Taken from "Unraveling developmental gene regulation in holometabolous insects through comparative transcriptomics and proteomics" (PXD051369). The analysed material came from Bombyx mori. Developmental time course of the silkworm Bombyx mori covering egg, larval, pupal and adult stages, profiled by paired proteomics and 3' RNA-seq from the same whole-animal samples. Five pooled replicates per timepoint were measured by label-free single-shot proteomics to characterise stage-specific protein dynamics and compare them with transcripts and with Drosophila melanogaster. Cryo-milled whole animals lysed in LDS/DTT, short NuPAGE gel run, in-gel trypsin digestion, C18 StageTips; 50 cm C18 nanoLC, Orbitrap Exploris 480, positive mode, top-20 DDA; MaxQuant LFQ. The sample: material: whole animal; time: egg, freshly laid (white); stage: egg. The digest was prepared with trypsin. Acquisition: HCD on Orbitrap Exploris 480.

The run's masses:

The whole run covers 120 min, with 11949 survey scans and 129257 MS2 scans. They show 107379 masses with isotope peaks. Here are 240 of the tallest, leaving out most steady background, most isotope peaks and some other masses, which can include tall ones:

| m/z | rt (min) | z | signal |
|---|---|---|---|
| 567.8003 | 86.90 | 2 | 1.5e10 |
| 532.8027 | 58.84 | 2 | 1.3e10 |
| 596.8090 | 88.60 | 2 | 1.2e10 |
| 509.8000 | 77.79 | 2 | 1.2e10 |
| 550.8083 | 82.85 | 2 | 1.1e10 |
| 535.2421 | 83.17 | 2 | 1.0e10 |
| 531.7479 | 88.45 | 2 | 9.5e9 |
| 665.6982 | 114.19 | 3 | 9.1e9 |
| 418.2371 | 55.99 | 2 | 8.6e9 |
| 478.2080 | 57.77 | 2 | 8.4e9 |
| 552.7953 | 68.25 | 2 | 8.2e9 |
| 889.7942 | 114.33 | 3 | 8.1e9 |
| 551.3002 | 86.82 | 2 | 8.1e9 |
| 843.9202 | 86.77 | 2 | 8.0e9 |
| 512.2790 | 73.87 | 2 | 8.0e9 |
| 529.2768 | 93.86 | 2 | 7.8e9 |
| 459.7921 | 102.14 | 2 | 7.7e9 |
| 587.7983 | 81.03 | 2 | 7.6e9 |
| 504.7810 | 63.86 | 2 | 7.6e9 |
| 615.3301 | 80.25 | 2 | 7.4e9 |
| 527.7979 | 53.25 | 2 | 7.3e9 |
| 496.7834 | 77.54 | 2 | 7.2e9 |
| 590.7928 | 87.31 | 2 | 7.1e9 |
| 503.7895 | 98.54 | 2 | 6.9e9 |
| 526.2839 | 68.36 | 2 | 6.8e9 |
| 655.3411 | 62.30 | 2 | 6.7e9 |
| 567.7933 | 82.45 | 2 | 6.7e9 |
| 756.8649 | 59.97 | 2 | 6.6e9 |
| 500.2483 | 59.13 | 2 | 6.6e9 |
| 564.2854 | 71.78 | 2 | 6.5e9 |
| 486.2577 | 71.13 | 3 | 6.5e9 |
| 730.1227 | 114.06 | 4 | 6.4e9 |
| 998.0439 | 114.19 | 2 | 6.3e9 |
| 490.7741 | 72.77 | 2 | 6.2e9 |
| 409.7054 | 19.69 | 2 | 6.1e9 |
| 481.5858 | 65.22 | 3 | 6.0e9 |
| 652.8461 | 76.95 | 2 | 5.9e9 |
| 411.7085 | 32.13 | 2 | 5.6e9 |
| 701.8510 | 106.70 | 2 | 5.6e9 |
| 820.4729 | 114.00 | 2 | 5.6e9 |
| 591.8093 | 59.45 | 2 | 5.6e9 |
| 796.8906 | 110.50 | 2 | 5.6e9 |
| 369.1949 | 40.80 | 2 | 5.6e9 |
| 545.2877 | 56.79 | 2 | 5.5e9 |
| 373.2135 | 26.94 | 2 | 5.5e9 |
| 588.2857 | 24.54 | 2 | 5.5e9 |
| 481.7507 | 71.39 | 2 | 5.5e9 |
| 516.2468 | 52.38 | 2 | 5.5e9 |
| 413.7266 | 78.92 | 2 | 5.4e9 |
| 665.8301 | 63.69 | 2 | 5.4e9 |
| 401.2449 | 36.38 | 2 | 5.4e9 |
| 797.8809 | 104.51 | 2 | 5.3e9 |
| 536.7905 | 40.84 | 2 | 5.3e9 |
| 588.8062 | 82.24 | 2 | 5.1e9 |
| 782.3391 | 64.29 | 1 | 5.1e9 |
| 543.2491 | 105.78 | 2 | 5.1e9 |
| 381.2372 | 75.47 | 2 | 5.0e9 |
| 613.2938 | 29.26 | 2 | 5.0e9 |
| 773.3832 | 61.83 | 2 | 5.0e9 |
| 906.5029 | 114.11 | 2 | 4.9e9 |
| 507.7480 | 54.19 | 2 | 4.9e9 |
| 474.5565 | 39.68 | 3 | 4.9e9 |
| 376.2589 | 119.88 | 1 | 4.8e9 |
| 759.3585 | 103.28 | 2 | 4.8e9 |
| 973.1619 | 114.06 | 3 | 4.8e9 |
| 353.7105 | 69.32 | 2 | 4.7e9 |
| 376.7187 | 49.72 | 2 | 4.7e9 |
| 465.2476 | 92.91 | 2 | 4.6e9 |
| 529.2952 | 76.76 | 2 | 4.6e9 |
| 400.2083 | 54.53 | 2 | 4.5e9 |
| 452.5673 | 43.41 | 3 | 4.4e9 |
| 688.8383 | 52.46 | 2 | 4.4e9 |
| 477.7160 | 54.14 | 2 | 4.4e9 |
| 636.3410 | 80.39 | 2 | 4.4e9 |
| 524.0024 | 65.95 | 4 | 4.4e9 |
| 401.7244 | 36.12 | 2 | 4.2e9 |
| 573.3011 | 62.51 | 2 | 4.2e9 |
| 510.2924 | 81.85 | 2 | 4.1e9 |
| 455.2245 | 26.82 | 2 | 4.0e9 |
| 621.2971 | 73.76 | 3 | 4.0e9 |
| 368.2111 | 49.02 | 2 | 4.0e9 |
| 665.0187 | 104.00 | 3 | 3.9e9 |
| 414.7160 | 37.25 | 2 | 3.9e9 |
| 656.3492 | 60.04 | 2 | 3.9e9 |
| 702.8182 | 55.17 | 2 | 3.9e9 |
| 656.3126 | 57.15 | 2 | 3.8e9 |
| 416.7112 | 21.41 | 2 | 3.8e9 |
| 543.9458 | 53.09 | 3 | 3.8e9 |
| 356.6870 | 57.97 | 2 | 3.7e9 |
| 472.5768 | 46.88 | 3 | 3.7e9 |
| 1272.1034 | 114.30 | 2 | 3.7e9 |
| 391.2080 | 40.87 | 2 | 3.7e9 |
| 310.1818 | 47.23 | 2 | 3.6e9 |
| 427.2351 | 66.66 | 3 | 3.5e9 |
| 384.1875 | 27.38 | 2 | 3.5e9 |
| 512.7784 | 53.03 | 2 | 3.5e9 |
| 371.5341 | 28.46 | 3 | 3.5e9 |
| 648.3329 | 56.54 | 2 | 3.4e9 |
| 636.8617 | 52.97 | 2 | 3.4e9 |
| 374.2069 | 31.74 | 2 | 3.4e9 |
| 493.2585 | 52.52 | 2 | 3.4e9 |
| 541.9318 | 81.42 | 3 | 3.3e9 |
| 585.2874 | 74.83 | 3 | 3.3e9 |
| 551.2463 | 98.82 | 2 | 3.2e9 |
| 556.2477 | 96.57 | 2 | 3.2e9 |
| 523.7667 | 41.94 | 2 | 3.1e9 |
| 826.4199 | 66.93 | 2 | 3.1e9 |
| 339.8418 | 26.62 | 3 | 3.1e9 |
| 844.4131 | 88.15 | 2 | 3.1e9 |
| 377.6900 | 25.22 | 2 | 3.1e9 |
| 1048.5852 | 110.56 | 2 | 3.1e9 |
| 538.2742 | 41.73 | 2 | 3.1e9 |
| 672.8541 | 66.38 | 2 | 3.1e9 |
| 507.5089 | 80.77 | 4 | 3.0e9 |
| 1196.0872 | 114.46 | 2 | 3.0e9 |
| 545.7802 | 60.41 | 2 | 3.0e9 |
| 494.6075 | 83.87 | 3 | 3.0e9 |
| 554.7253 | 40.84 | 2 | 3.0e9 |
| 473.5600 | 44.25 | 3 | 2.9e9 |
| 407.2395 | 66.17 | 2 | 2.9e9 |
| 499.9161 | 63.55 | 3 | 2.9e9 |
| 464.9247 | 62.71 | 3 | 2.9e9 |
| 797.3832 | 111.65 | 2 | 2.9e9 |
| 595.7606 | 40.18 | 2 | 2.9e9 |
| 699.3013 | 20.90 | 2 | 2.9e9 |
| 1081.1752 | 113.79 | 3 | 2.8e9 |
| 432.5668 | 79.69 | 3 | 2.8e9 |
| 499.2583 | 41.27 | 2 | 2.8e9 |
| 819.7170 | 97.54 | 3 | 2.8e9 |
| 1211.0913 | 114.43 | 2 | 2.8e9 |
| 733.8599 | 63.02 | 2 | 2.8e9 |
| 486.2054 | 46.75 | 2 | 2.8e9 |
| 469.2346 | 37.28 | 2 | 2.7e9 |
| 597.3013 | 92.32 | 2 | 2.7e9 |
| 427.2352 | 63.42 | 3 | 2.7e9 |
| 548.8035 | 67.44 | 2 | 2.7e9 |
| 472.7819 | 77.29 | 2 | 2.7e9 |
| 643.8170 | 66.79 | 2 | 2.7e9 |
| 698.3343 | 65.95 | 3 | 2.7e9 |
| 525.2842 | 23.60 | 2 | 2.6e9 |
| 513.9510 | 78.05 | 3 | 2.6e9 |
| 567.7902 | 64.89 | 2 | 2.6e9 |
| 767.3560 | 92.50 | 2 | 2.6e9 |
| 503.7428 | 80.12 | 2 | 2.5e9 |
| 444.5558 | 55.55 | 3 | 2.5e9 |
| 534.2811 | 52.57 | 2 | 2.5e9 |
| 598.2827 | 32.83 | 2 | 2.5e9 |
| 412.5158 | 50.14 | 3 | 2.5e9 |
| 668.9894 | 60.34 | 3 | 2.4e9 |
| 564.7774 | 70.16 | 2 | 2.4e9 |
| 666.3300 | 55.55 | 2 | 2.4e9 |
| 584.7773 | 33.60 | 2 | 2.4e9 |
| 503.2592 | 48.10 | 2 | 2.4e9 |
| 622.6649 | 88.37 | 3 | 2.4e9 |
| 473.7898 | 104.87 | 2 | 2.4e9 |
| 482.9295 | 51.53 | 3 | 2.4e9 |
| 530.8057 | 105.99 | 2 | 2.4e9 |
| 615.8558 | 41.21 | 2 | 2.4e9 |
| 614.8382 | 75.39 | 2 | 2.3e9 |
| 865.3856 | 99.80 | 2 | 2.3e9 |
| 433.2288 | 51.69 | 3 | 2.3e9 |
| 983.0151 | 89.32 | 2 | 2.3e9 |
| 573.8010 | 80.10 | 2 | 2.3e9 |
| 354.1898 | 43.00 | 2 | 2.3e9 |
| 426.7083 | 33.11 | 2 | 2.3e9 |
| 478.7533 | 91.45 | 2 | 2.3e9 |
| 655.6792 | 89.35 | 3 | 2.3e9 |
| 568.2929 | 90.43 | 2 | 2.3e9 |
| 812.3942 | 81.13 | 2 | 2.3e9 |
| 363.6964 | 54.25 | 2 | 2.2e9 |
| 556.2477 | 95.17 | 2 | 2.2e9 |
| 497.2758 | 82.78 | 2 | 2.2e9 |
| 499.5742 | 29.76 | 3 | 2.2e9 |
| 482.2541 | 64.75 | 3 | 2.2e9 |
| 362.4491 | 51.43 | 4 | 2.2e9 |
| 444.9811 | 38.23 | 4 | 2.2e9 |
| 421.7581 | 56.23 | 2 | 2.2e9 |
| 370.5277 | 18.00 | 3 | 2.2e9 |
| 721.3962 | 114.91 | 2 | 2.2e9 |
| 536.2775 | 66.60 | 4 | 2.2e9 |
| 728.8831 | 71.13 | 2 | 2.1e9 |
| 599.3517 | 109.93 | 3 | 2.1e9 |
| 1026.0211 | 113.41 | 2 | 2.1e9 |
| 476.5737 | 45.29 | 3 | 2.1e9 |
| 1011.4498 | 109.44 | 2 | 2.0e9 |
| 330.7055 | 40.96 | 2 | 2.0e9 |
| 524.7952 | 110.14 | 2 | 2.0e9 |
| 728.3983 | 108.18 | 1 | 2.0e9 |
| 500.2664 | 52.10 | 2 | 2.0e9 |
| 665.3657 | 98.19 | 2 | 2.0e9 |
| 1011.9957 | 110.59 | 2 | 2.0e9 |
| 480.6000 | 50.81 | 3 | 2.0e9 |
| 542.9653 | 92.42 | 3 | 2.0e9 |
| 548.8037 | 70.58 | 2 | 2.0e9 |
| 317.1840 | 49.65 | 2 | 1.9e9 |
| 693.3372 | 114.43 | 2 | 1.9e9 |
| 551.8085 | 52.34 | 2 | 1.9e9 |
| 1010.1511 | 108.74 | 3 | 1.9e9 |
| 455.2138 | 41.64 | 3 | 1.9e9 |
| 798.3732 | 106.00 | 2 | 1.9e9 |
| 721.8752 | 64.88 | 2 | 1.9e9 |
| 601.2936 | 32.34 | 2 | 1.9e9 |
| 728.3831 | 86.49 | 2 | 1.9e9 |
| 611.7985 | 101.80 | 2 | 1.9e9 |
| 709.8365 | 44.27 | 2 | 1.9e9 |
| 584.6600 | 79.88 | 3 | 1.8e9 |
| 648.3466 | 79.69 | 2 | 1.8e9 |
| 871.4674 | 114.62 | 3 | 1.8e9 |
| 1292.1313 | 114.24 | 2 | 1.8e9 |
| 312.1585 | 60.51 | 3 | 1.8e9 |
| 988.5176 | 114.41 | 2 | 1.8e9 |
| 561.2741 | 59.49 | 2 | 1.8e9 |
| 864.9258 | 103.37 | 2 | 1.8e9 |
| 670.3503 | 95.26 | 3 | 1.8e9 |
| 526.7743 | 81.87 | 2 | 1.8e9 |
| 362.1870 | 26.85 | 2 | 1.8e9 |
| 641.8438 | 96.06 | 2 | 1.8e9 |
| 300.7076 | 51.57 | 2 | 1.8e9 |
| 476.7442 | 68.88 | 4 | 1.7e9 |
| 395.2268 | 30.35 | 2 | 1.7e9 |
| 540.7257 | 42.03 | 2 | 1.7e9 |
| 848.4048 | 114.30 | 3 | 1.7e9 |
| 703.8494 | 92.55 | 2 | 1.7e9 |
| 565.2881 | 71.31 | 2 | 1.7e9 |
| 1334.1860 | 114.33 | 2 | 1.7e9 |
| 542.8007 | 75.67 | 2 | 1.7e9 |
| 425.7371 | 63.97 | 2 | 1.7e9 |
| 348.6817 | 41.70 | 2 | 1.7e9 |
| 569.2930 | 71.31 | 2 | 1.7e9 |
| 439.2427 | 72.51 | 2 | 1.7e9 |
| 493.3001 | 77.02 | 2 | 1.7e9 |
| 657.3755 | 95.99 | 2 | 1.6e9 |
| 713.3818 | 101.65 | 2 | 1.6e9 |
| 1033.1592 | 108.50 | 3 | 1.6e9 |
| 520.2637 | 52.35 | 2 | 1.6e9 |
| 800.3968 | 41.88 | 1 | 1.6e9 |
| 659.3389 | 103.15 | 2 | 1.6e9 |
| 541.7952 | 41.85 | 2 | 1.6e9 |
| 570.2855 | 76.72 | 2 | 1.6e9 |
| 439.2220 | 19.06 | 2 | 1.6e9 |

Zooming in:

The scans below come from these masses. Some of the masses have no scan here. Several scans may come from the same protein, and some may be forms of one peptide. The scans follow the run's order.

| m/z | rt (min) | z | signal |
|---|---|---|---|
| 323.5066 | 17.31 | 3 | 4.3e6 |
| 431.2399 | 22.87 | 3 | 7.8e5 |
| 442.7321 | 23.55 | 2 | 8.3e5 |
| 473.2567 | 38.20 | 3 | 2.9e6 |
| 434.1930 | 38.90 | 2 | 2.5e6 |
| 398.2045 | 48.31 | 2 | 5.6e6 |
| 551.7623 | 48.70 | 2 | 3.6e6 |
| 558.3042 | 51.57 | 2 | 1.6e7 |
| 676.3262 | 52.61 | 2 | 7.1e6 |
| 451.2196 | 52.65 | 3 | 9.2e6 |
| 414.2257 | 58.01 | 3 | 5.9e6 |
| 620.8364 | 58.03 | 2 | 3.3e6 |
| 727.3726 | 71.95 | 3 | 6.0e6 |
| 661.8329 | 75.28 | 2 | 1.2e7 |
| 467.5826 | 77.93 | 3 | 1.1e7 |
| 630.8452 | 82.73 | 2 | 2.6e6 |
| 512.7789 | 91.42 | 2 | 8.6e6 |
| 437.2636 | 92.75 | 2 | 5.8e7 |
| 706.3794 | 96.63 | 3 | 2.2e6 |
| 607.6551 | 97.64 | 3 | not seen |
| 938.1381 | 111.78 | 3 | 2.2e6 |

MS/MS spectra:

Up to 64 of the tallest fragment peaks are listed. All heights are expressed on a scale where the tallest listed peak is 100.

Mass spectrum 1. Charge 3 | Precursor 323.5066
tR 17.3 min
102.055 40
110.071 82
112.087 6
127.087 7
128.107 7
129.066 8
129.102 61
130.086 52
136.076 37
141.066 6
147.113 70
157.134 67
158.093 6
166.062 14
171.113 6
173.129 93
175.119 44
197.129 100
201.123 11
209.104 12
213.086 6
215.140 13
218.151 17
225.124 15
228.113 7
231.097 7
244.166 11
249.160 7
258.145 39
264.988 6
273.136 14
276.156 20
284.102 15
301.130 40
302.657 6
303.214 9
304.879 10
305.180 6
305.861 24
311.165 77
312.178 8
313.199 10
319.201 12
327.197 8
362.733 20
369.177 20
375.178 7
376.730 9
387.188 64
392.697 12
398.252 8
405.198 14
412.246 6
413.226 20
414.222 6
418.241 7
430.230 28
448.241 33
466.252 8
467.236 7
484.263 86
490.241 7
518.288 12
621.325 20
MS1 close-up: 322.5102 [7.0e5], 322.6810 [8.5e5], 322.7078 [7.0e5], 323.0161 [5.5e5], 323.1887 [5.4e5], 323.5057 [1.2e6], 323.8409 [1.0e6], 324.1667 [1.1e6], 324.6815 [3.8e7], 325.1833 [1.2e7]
Ranking:
1. AIYHATHR [99%]
Ion assignments: 110.07 Imm-H, 112.09 Imm-R-NH3, 136.08 Imm-Y, 157.13 a2, 158.09 y1-NH3, 175.12 y1, 311.17 y5 2+, 312.18 y2, 392.70 y6 2+, 413.23 y3, 466.25 y4-H2O, 467.24 b4-H2O, 484.26 y4, 621.33 y5

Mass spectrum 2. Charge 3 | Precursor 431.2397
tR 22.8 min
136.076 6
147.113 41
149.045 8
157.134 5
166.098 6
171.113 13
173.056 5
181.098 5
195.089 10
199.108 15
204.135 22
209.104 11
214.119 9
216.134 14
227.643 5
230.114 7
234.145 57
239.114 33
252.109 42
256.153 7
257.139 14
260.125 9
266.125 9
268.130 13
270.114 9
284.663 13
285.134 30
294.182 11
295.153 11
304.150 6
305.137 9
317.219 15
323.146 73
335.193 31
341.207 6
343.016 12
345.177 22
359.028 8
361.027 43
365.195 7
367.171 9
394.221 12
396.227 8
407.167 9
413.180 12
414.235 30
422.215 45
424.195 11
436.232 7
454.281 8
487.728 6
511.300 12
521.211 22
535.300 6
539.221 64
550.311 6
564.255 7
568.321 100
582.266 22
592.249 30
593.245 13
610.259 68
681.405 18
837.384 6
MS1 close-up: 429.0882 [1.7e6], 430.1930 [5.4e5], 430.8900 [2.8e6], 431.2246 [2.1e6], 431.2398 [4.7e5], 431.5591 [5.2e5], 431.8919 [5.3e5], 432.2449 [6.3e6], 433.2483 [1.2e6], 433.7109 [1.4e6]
Ranking:
1. HFVALITEFSK [45%]
Ion assignments: 147.11 y1, 216.13 y2-H2O, 234.15 y2, 257.14 a2, 284.66 b5 2+, 285.13 b2, 341.21 b6 2+, 550.31 b5-H2O, 568.32 b5, 681.41 b6
Probable co-eluting peptide: HTQGDALGGHAVK [z=3] - 239.11 b2, 317.22 y3, 367.17 b3, 424.20 b4, 511.30 y5, 539.22 b5, 610.26 b6, 837.38 b9

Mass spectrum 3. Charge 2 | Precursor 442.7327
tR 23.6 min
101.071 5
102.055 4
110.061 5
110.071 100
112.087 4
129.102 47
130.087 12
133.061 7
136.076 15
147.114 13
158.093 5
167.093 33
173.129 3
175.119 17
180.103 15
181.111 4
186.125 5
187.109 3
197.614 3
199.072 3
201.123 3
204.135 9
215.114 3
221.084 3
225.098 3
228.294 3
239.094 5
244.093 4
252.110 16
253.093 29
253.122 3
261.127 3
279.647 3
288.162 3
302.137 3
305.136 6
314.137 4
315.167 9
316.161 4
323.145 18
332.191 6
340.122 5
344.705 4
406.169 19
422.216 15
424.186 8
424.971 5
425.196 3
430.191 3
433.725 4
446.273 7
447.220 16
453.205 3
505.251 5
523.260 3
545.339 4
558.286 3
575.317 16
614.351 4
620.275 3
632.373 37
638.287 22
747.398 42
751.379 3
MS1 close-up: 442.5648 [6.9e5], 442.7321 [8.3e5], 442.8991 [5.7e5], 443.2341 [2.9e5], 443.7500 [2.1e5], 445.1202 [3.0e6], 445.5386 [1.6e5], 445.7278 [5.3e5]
Ranking:
1. HDSVITGR [98%]
Ion assignments: 110.07 Imm-H, 112.09 Imm-R-NH3, 158.09 y1-NH3, 175.12 y1, 215.11 y2-NH3, 225.10 a2, 253.09 b2, 302.14 int DSV, 316.16 y3-NH3, 340.12 b3, 433.73 parent-H2O 2+, 446.27 y4, 545.34 y5, 632.37 y6, 747.40 y7

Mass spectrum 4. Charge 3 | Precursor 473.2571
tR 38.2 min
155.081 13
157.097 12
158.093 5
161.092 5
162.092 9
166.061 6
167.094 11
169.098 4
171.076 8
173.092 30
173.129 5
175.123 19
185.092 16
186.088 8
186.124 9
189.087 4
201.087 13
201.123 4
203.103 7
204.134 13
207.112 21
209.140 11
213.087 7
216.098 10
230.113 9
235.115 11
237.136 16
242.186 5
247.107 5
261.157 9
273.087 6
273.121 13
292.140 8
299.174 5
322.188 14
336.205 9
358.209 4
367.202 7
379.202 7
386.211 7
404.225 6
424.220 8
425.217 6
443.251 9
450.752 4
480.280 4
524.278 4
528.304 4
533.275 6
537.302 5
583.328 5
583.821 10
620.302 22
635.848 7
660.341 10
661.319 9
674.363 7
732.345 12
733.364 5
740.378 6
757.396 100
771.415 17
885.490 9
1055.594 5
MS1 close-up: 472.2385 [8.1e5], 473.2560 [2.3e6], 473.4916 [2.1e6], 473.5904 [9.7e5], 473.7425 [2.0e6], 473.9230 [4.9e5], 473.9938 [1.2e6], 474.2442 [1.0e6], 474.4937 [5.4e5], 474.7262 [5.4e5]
Ranking:
1. FSQGLKPGNNTVR [90%]
Ion assignments: 158.09 y1-NH3, 207.11 a2, 273.12 int SQG, 299.17 int QGL, 322.19 b6-H2O 2+, 358.21 y3-NH3, 379.20 y7 2+, 443.25 y8 2+, 528.30 y10 2+, 533.28 b5, 583.33 y11-H2O 2+, 583.82 y11-NH3 2+, 635.85 y12 2+, 660.34 y6, 740.38 y7-NH3, 757.40 y7, 885.49 y8, 1055.59 y10

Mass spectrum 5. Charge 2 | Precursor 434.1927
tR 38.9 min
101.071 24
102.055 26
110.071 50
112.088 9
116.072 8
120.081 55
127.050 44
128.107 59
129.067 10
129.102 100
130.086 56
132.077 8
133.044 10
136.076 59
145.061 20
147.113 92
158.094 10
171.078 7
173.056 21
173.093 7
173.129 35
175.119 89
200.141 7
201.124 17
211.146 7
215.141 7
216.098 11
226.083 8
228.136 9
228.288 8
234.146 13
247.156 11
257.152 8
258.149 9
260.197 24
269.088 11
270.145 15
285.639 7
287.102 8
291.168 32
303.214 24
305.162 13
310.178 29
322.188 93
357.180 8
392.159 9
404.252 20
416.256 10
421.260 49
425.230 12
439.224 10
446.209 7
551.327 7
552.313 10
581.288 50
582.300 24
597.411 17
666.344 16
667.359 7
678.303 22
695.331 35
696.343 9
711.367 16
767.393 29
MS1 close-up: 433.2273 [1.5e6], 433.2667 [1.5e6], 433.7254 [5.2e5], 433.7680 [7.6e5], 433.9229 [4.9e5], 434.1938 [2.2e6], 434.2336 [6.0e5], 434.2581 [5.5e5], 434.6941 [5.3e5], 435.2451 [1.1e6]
Ranking:
1. GDNC[+57.0215]VFR [80%]
Ion assignments: 112.09 Imm-R-NH3, 120.08 Imm-F, 133.04 Imm-C(cam), 145.06 a2, 158.09 y1-NH3, 173.06 b2, 175.12 y1, 269.09 b3-H2O, 287.10 b3, 305.16 y2-NH3, 322.19 y2, 421.26 y3, 581.29 y4, 678.30 y5-NH3, 695.33 y5

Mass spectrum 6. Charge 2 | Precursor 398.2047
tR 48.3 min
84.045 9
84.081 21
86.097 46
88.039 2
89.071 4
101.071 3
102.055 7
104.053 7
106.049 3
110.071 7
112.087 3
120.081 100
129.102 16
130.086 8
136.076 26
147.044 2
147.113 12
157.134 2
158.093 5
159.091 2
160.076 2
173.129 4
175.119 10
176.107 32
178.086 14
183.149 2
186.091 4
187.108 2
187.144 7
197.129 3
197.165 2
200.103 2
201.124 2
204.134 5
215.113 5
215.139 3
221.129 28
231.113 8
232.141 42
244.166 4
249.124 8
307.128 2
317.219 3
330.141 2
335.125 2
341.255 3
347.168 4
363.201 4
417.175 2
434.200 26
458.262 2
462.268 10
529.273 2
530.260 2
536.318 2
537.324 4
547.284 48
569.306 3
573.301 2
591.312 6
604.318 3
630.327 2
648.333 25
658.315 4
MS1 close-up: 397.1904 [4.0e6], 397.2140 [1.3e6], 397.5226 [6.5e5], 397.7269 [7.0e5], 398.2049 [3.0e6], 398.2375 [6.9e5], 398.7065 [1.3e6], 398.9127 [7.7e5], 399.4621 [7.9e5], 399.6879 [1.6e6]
Ranking:
1. FTLSDGR [99%]
Ion assignments: 86.10 Imm-L/I, 88.04 Imm-D, 112.09 Imm-R-NH3, 120.08 Imm-F, 158.09 y1-NH3, 173.13 int LS-CO, 175.12 y1, 187.14 int TL-CO, 197.13 int TL-H2O, 201.12 int LS, 215.11 y2-NH3, 215.14 int TL, 221.13 a2, 231.11 b2-H2O, 232.14 y2, 249.12 b2, 330.14 y3-NH3, 347.17 y3, 417.18 y4-NH3, 434.20 y4, 529.27 y5-H2O, 530.26 y5-NH3, 547.28 y5, 630.33 y6-H2O, 648.33 y6

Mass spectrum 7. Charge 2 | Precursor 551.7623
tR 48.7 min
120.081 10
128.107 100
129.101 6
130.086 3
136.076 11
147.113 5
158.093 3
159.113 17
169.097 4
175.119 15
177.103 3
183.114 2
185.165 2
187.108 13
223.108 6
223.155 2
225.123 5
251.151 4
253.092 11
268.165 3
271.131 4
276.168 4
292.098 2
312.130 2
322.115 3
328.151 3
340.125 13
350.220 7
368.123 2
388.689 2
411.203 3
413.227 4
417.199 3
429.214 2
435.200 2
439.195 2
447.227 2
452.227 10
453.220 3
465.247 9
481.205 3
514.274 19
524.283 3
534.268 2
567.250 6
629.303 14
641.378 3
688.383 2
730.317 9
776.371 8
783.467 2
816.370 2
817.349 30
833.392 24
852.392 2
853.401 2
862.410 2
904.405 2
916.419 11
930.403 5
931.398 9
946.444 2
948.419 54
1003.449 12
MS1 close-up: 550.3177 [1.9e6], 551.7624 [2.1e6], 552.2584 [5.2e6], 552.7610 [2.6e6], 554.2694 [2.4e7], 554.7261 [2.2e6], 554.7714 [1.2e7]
Ranking:
1. VSVSYDNYR [99%]
Ion assignments: 136.08 Imm-Y, 158.09 y1-NH3, 159.11 a2, 169.10 b2-H2O, 175.12 y1, 187.11 b2, 268.17 b3-H2O, 435.20 y3-NH3, 452.23 y3, 567.25 y4, 730.32 y5, 817.35 y6, 916.42 y7, 1003.45 y8

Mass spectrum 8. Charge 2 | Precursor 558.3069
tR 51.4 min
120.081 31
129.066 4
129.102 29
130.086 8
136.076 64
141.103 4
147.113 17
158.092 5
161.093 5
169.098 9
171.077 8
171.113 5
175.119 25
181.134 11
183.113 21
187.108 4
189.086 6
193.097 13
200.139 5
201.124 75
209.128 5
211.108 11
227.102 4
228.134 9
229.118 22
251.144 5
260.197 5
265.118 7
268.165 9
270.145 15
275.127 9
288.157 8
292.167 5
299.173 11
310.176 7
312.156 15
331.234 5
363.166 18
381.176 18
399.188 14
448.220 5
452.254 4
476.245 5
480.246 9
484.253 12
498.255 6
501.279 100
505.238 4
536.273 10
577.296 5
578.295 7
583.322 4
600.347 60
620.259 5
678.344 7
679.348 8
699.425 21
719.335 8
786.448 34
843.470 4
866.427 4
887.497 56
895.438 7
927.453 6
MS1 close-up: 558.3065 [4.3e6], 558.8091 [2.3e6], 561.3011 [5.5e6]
Ranking:
1. EVTSVVPTGAR [99%]
Ion assignments: 129.07 int GA, 158.09 y1-NH3, 161.09 int TS-CO, 169.10 int SV-H2O, 171.08 int TS-H2O, 175.12 y1, 187.11 int SV, 189.09 int TS, 201.12 a2, 211.11 b2-H2O, 229.12 b2, 251.14 y5 2+, 270.15 int VTS-H2O, 288.16 int VTS, 292.17 y6-NH3 2+, 312.16 b3-H2O, 399.19 b4-H2O, 484.25 y5-NH3, 498.26 b5-H2O, 501.28 y5, 583.32 y6-NH3, 600.35 y6, 786.45 y8, 887.50 y9

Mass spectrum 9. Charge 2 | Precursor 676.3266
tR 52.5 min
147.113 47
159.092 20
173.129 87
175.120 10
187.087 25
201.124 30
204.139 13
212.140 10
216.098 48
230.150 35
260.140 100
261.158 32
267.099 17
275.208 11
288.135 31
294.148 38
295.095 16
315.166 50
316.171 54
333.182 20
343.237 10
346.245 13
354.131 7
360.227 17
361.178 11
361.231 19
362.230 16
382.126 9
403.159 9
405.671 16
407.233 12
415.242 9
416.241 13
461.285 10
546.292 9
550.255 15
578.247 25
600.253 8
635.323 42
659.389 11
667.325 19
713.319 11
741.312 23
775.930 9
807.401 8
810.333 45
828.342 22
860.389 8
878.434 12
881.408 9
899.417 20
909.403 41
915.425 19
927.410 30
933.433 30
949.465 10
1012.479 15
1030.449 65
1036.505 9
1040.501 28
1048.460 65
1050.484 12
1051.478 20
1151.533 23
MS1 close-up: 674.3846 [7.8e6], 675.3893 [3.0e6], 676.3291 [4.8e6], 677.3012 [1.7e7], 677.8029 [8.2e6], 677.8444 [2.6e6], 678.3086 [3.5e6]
Ranking:
1. TVDSAANFGNEVK [98%]
Ion assignments: 147.11 y1, 173.13 a2, 201.12 b2, 546.29 y5, 667.33 parent-H2O 2+, 807.40 y7, 878.43 y8, 1036.51 y10, 1151.53 y11

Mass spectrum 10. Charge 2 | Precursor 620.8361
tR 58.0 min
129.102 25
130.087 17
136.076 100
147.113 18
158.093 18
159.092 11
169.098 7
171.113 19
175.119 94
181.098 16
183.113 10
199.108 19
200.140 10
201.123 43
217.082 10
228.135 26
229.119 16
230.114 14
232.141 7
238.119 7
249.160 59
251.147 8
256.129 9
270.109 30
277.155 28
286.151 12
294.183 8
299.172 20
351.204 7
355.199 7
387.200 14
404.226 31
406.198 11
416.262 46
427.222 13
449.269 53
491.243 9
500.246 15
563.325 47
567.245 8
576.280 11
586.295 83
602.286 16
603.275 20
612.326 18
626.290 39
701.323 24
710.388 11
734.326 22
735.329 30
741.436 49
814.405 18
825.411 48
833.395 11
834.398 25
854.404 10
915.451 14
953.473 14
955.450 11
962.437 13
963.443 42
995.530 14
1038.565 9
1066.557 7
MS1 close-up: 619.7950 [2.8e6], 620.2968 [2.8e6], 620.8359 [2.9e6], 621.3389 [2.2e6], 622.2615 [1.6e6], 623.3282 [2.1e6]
Ranking:
1. DLDRPIDQIR [99%]
Ion assignments: 158.09 y1-NH3, 175.12 y1, 201.12 a2, 229.12 b2, 416.26 y3, 449.27 y7 2+, 500.25 b4, 563.33 y9 2+, 612.33 parent-NH3 2+, 710.39 b6, 741.44 y6, 825.41 b7, 953.47 b8, 995.53 y8-NH3, 1038.57 a9, 1066.56 b9

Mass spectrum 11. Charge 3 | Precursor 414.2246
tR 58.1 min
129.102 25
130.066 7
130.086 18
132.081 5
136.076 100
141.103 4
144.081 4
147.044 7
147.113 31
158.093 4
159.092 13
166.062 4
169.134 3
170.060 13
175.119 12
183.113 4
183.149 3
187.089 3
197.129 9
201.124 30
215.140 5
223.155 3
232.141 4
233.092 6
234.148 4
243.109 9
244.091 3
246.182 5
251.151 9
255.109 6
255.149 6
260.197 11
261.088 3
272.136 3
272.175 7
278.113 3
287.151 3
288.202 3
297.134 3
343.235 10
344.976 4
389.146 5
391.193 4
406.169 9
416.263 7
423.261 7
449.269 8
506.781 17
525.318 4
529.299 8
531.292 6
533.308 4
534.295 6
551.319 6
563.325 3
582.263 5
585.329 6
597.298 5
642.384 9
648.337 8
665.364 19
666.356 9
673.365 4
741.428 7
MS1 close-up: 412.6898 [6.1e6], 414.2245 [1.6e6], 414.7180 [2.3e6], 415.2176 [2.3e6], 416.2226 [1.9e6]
Same neutral mass as scan 10, in a different charge state and at about the same time. The peaks in common include that scan's y1, y3, y6, y7 2+ and y9 2+.
Ranking:
1. DLDRPIDQIR [99%]
Ion assignments: 158.09 y1-NH3, 175.12 y1, 201.12 a2, 288.20 y2, 416.26 y3, 449.27 y7 2+, 506.78 y8 2+, 531.29 y4, 563.33 y9 2+, 597.30 b5, 741.43 y6

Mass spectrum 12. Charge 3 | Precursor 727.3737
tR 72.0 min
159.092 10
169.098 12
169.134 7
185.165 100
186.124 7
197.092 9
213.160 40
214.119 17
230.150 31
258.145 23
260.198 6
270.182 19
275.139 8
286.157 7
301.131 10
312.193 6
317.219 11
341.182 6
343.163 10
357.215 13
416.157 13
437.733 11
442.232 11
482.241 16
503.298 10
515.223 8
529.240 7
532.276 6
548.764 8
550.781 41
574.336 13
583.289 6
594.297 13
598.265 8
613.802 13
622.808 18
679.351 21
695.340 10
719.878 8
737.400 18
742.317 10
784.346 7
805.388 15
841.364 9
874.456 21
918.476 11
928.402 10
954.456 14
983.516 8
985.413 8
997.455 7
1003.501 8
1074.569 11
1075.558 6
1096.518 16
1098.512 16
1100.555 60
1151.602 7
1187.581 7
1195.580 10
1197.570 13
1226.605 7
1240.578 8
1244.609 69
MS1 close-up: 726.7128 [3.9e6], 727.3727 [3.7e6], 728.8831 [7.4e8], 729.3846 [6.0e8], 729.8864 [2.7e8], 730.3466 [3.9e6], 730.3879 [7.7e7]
Ranking:
1. EQVTEIPHLQEIIDC[+57.0215]TPR as its M+2 isotope [35%]
Ion assignments: 437.73 y7 2+, 874.46 y7, 1003.50 y8

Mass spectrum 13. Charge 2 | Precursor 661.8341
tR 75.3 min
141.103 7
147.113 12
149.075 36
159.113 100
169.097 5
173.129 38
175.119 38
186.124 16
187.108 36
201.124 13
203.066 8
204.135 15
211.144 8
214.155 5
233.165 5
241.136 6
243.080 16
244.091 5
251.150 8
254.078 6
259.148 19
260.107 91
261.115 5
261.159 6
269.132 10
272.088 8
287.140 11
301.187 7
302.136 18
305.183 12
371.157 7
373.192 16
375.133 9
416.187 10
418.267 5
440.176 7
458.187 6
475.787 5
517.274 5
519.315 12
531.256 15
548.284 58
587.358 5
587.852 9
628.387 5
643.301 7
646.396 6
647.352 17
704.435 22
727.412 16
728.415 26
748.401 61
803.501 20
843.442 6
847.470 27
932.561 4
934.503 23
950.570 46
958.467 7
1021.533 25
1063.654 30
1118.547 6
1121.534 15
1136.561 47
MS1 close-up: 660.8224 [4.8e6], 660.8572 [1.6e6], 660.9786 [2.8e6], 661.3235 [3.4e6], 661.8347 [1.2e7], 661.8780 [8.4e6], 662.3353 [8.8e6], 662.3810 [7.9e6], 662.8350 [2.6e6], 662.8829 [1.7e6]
Ranking:
1. SVDSSVTVPFER [99%]
Ion assignments: 159.11 a2, 169.10 b2-H2O, 173.13 int VT-CO, 175.12 y1, 187.11 b2, 201.12 int VT, 203.07 int DS, 302.14 b3, 371.16 b4-H2O, 458.19 b5-H2O, 531.26 y4-NH3, 548.28 y4, 647.35 y5, 748.40 y6, 847.47 y7, 934.50 y8, 1021.53 y9, 1118.55 y10-H2O, 1136.56 y10

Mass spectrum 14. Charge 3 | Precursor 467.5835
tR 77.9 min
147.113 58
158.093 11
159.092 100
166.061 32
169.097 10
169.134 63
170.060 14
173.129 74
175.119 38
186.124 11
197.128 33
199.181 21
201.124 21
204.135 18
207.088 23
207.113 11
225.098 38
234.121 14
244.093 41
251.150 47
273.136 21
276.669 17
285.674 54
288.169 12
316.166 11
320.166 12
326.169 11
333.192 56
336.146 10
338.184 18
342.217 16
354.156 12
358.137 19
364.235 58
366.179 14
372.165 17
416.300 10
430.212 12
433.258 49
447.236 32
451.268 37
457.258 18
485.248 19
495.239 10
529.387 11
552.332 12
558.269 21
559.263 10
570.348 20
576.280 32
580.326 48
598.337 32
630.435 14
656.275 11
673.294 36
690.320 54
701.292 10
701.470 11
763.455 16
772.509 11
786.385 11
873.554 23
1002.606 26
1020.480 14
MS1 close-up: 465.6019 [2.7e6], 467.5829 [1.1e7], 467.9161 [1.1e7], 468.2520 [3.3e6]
Ranking:
1. IIHSFLNENWK [95%]
Ion assignments: 147.11 y1, 159.09 Imm-W, 199.18 a2, 207.09 int HS-H2O, 225.10 int HS, 244.09 int NE, 251.15 int IH, 316.17 y2-NH3, 333.19 y2, 338.18 int IHS, 354.16 int HSF-H2O, 358.14 int NEN, 364.24 b3, 372.17 int HSF, 430.21 y3-NH3, 433.26 b4-H2O, 447.24 y3, 451.27 b4, 485.25 int IHSF, 558.27 y4-H2O, 576.28 y4, 580.33 b5-H2O, 598.34 b5, 673.29 y5-NH3, 690.32 y5, 786.39 y6-NH3, 1020.48 y8-NH3

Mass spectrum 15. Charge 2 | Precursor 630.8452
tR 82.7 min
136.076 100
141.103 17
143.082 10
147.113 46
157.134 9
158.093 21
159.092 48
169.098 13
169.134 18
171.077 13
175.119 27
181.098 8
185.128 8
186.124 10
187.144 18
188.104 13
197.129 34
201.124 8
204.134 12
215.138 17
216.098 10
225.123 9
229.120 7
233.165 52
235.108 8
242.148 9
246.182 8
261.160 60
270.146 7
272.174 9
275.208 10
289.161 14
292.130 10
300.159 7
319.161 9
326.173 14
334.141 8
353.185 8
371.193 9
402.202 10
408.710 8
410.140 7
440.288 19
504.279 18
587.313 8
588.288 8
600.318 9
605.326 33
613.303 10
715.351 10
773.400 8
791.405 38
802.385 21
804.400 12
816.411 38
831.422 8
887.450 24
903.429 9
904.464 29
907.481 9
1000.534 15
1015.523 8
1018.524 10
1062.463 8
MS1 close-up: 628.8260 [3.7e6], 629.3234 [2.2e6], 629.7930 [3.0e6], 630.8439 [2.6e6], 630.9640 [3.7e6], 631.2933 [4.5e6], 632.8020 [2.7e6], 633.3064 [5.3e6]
Ranking:
1. IFIAPTLDENK [98%]
Ion assignments: 147.11 y1, 233.17 a2, 261.16 b2, 270.15 int APT, 408.71 y7 2+, 816.41 y7, 887.45 y8, 1000.53 b9

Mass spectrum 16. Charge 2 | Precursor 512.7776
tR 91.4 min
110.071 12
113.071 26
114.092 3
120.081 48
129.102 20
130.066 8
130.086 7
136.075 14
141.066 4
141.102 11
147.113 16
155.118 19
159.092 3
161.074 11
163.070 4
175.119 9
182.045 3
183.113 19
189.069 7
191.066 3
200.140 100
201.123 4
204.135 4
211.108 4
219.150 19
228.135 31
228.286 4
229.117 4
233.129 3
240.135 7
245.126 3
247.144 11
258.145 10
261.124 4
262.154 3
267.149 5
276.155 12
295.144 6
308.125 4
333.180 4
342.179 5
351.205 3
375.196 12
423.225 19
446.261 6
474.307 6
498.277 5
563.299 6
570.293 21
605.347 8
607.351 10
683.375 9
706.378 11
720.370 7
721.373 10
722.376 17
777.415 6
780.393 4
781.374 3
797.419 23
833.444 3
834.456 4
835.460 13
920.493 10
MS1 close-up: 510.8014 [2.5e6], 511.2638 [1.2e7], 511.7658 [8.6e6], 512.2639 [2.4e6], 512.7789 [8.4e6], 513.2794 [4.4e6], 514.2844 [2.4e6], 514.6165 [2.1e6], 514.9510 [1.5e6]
Ranking:
1. NINIFFEK [99%]
Ion assignments: 120.08 Imm-F, 129.10 y1-H2O, 130.09 y1-NH3, 147.11 y1, 200.14 a2, 211.11 b2-NH3, 228.14 b2, 258.15 y2-H2O, 267.15 int FF-CO, 276.16 y2, 295.14 int FF, 342.18 b3, 423.23 y3, 570.29 y4, 683.38 y5, 780.39 y6-NH3, 797.42 y6

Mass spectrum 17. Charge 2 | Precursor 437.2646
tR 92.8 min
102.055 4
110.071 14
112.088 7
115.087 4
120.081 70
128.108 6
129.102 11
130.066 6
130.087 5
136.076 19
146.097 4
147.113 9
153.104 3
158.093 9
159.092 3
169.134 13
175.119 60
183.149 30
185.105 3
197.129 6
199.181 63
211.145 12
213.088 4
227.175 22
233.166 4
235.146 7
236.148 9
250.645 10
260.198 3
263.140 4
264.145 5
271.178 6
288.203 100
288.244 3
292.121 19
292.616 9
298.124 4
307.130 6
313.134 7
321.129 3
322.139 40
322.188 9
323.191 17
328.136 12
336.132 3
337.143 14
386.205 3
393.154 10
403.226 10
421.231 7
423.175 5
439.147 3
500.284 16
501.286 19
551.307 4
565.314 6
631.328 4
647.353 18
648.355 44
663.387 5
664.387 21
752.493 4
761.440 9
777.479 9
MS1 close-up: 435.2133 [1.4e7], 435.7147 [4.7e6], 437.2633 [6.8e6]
Ranking:
1. LIFPDIR [98%]
Ion assignments: 112.09 Imm-R-NH3, 120.08 Imm-F, 158.09 y1-NH3, 175.12 y1, 199.18 a2, 213.09 int PD, 227.18 b2, 250.65 y4 2+, 271.18 y2-NH3, 288.20 y2, 386.21 y3-NH3, 403.23 y3, 500.28 y4, 647.35 y5

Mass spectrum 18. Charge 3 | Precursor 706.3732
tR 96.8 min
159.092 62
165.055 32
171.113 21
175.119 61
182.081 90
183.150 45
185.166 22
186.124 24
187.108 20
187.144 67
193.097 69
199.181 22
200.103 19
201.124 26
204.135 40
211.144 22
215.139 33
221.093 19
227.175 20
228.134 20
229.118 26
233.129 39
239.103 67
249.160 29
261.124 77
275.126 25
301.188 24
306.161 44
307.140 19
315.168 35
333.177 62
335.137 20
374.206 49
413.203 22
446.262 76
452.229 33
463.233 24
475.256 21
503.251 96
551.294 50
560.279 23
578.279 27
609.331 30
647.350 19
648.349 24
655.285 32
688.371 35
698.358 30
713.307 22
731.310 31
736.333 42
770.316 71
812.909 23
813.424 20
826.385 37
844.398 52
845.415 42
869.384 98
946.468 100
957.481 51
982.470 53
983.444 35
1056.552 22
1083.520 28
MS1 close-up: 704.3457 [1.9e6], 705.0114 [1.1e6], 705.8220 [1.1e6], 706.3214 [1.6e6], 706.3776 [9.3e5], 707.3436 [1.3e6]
Ranking:
1. GHYTAGGSILVLPITGDGQMK as its M+2 isotope [90%]
Ion assignments: 261.12 y2-NH3, 463.23 y4, 713.31 b8-H2O, 731.31 b8, 736.33 y7, 826.39 b9-H2O, 844.40 b9, 946.47 y9, 957.48 b10, 1056.55 b11

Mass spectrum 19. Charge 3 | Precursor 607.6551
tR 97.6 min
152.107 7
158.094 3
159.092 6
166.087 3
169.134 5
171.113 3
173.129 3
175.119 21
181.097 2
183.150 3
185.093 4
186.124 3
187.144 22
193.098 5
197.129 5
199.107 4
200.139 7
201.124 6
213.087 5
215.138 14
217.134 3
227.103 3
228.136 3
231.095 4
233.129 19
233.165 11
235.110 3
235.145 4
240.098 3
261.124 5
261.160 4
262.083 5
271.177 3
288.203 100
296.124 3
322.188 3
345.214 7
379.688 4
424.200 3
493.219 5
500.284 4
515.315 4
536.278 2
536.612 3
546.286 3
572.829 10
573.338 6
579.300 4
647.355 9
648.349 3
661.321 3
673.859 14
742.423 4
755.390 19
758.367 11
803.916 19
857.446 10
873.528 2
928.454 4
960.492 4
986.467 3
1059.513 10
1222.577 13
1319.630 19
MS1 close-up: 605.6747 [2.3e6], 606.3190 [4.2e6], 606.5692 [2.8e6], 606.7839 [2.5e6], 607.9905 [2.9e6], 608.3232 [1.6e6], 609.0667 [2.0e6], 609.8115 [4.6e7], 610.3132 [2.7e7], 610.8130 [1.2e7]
Against scan 17, this peptide measures about 947.43 Da heavier. Shared peaks include scan 17's y1, y2, y4 and y5.
Ranking:
1. LTPYSDDRLIFPDIR [99%]
Ion assignments: 158.09 y1-NH3, 171.11 int TP-CO, 175.12 y1, 181.10 int TP-H2O, 185.09 int PD-CO, 187.14 a2, 197.13 b2-H2O, 199.11 int TP, 213.09 int PD, 215.14 b2, 233.13 int PY-CO, 233.17 int IF-CO, 261.12 int PY, 261.16 int IF, 271.18 y2-NH3, 288.20 y2, 500.28 y4, 515.32 y8 2+, 536.28 y13 3+, 536.61 y13 3+ isotope, 572.83 y9 2+, 579.30 b10-NH3 2+, 647.36 y5, 673.86 y11 2+, 742.42 y6-H2O, 755.39 y12 2+, 803.92 y13 2+, 873.53 y7

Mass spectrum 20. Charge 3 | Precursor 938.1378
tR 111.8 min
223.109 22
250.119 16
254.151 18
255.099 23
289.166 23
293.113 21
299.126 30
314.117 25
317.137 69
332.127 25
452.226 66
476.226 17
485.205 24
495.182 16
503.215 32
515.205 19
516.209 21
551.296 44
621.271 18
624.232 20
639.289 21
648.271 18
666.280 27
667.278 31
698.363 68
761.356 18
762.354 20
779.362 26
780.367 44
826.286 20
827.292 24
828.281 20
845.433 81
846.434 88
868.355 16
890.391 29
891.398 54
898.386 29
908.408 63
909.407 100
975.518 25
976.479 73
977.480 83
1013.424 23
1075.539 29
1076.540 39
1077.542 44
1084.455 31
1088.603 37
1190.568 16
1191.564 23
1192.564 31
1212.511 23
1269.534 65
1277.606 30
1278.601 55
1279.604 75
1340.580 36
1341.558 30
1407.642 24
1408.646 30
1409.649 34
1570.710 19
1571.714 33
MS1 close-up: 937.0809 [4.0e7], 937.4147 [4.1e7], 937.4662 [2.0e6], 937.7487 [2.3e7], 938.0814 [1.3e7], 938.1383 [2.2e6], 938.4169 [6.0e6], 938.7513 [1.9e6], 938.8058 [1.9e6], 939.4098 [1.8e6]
Ranking:
1. KIVEINDYLLGTLAGGAADC[+57.0215]VYWDR [90%]
Ion assignments: 476.23 y3, 639.29 y4, 898.39 y6, 975.52 b8, 1013.42 y7, 1084.46 y8, 1088.60 b9, 1212.51 y10, 1269.53 y11, 1277.61 y23-NH3 2+, 1340.58 y12

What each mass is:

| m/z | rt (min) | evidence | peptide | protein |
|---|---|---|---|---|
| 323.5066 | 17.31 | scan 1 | AIYHATHR | Proteasome subunit beta (A0A8R2AI95) |
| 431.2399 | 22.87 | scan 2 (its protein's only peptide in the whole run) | HFVALITEFSK (only a guess) | Cytochrome P450 (A0A8R2M243), if the peptide is right (rests on one peptide) |
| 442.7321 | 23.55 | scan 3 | HDSVITGR | Serine/threonine-protein kinase RIO3 (A0A8R2AKY5) |
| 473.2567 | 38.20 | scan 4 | FSQGLKPGNNTVR | tyrosinase (A0A8R2R5Q3) |
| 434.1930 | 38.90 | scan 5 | GDNC[+57.0215]VFR (uncertain) | C3H1-type domain-containing protein (A0A8R2AMY3), if the peptide is right |
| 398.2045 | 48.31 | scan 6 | FTLSDGR | Juvenile hormone binding protein (A0A8R2HU30) |
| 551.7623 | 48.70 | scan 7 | VSVSYDNYR | Serine/threonine-protein kinase RIO3 (A0A8R2AKY5) |
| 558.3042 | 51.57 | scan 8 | EVTSVVPTGAR | tyrosinase (A0A8R2R5Q3) |
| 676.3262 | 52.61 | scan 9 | TVDSAANFGNEVK | Serine/threonine-protein kinase RIO3 (A0A8R2AKY5) |
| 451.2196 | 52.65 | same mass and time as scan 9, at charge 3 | TVDSAANFGNEVK | Serine/threonine-protein kinase RIO3 (A0A8R2AKY5) |
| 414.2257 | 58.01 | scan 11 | DLDRPIDQIR | tyrosinase (A0A8R2R5Q3) |
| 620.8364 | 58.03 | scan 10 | DLDRPIDQIR | tyrosinase (A0A8R2R5Q3) |
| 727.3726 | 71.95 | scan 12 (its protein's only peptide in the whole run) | EQVTEIPHLQEIIDC[+57.0215]TPR as its M+2 isotope (only a guess) | Cytochrome P450 (A0A8R2M243), if the peptide is right (rests on one peptide) |
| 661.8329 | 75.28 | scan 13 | SVDSSVTVPFER | tyrosinase (A0A8R2R5Q3) |
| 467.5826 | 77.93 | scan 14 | IIHSFLNENWK | Juvenile hormone binding protein (A0A8R2HU30) |
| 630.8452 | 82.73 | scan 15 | IFIAPTLDENK | tyrosinase (A0A8R2R5Q3) |
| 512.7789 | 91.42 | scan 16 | NINIFFEK | Juvenile hormone binding protein (A0A8R2HU30) |
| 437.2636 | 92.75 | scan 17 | LIFPDIR | tyrosinase (A0A8R2R5Q3) |
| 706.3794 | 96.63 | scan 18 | GHYTAGGSILVLPITGDGQMK as its M+2 isotope | Juvenile hormone binding protein (A0A8R2HU30) |
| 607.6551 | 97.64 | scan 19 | LTPYSDDRLIFPDIR | tyrosinase (A0A8R2R5Q3) |
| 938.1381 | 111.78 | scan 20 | KIVEINDYLLGTLAGGAADC[+57.0215]VYWDR | Proteasome subunit beta (A0A8R2AI95) |

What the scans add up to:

- Scans 1 and 20: 2 peptides of Proteasome subunit beta (A0A8R2AI95). These scans cover residues 106-130 and 232-239 of its 283 residues.
- Scans 3, 7 and 9: 3 peptides of Serine/threonine-protein kinase RIO3 (A0A8R2AKY5). These scans cover residues 104-112, 164-171 and 539-551 of its 601 residues.
- Scans 4, 8, 10, 11, 13, 15, 17 and 19: 7 peptides of tyrosinase (A0A8R2R5Q3). These scans cover residues 166-176, 296-305, 420-434, 504-514, 532-544 and 547-558 of its 685 residues.
- Scans 6, 14, 16 and 18: 4 peptides of Juvenile hormone binding protein (A0A8R2HU30). These scans cover residues 76-82, 115-135, 193-203 and 224-231 of its 240 residues.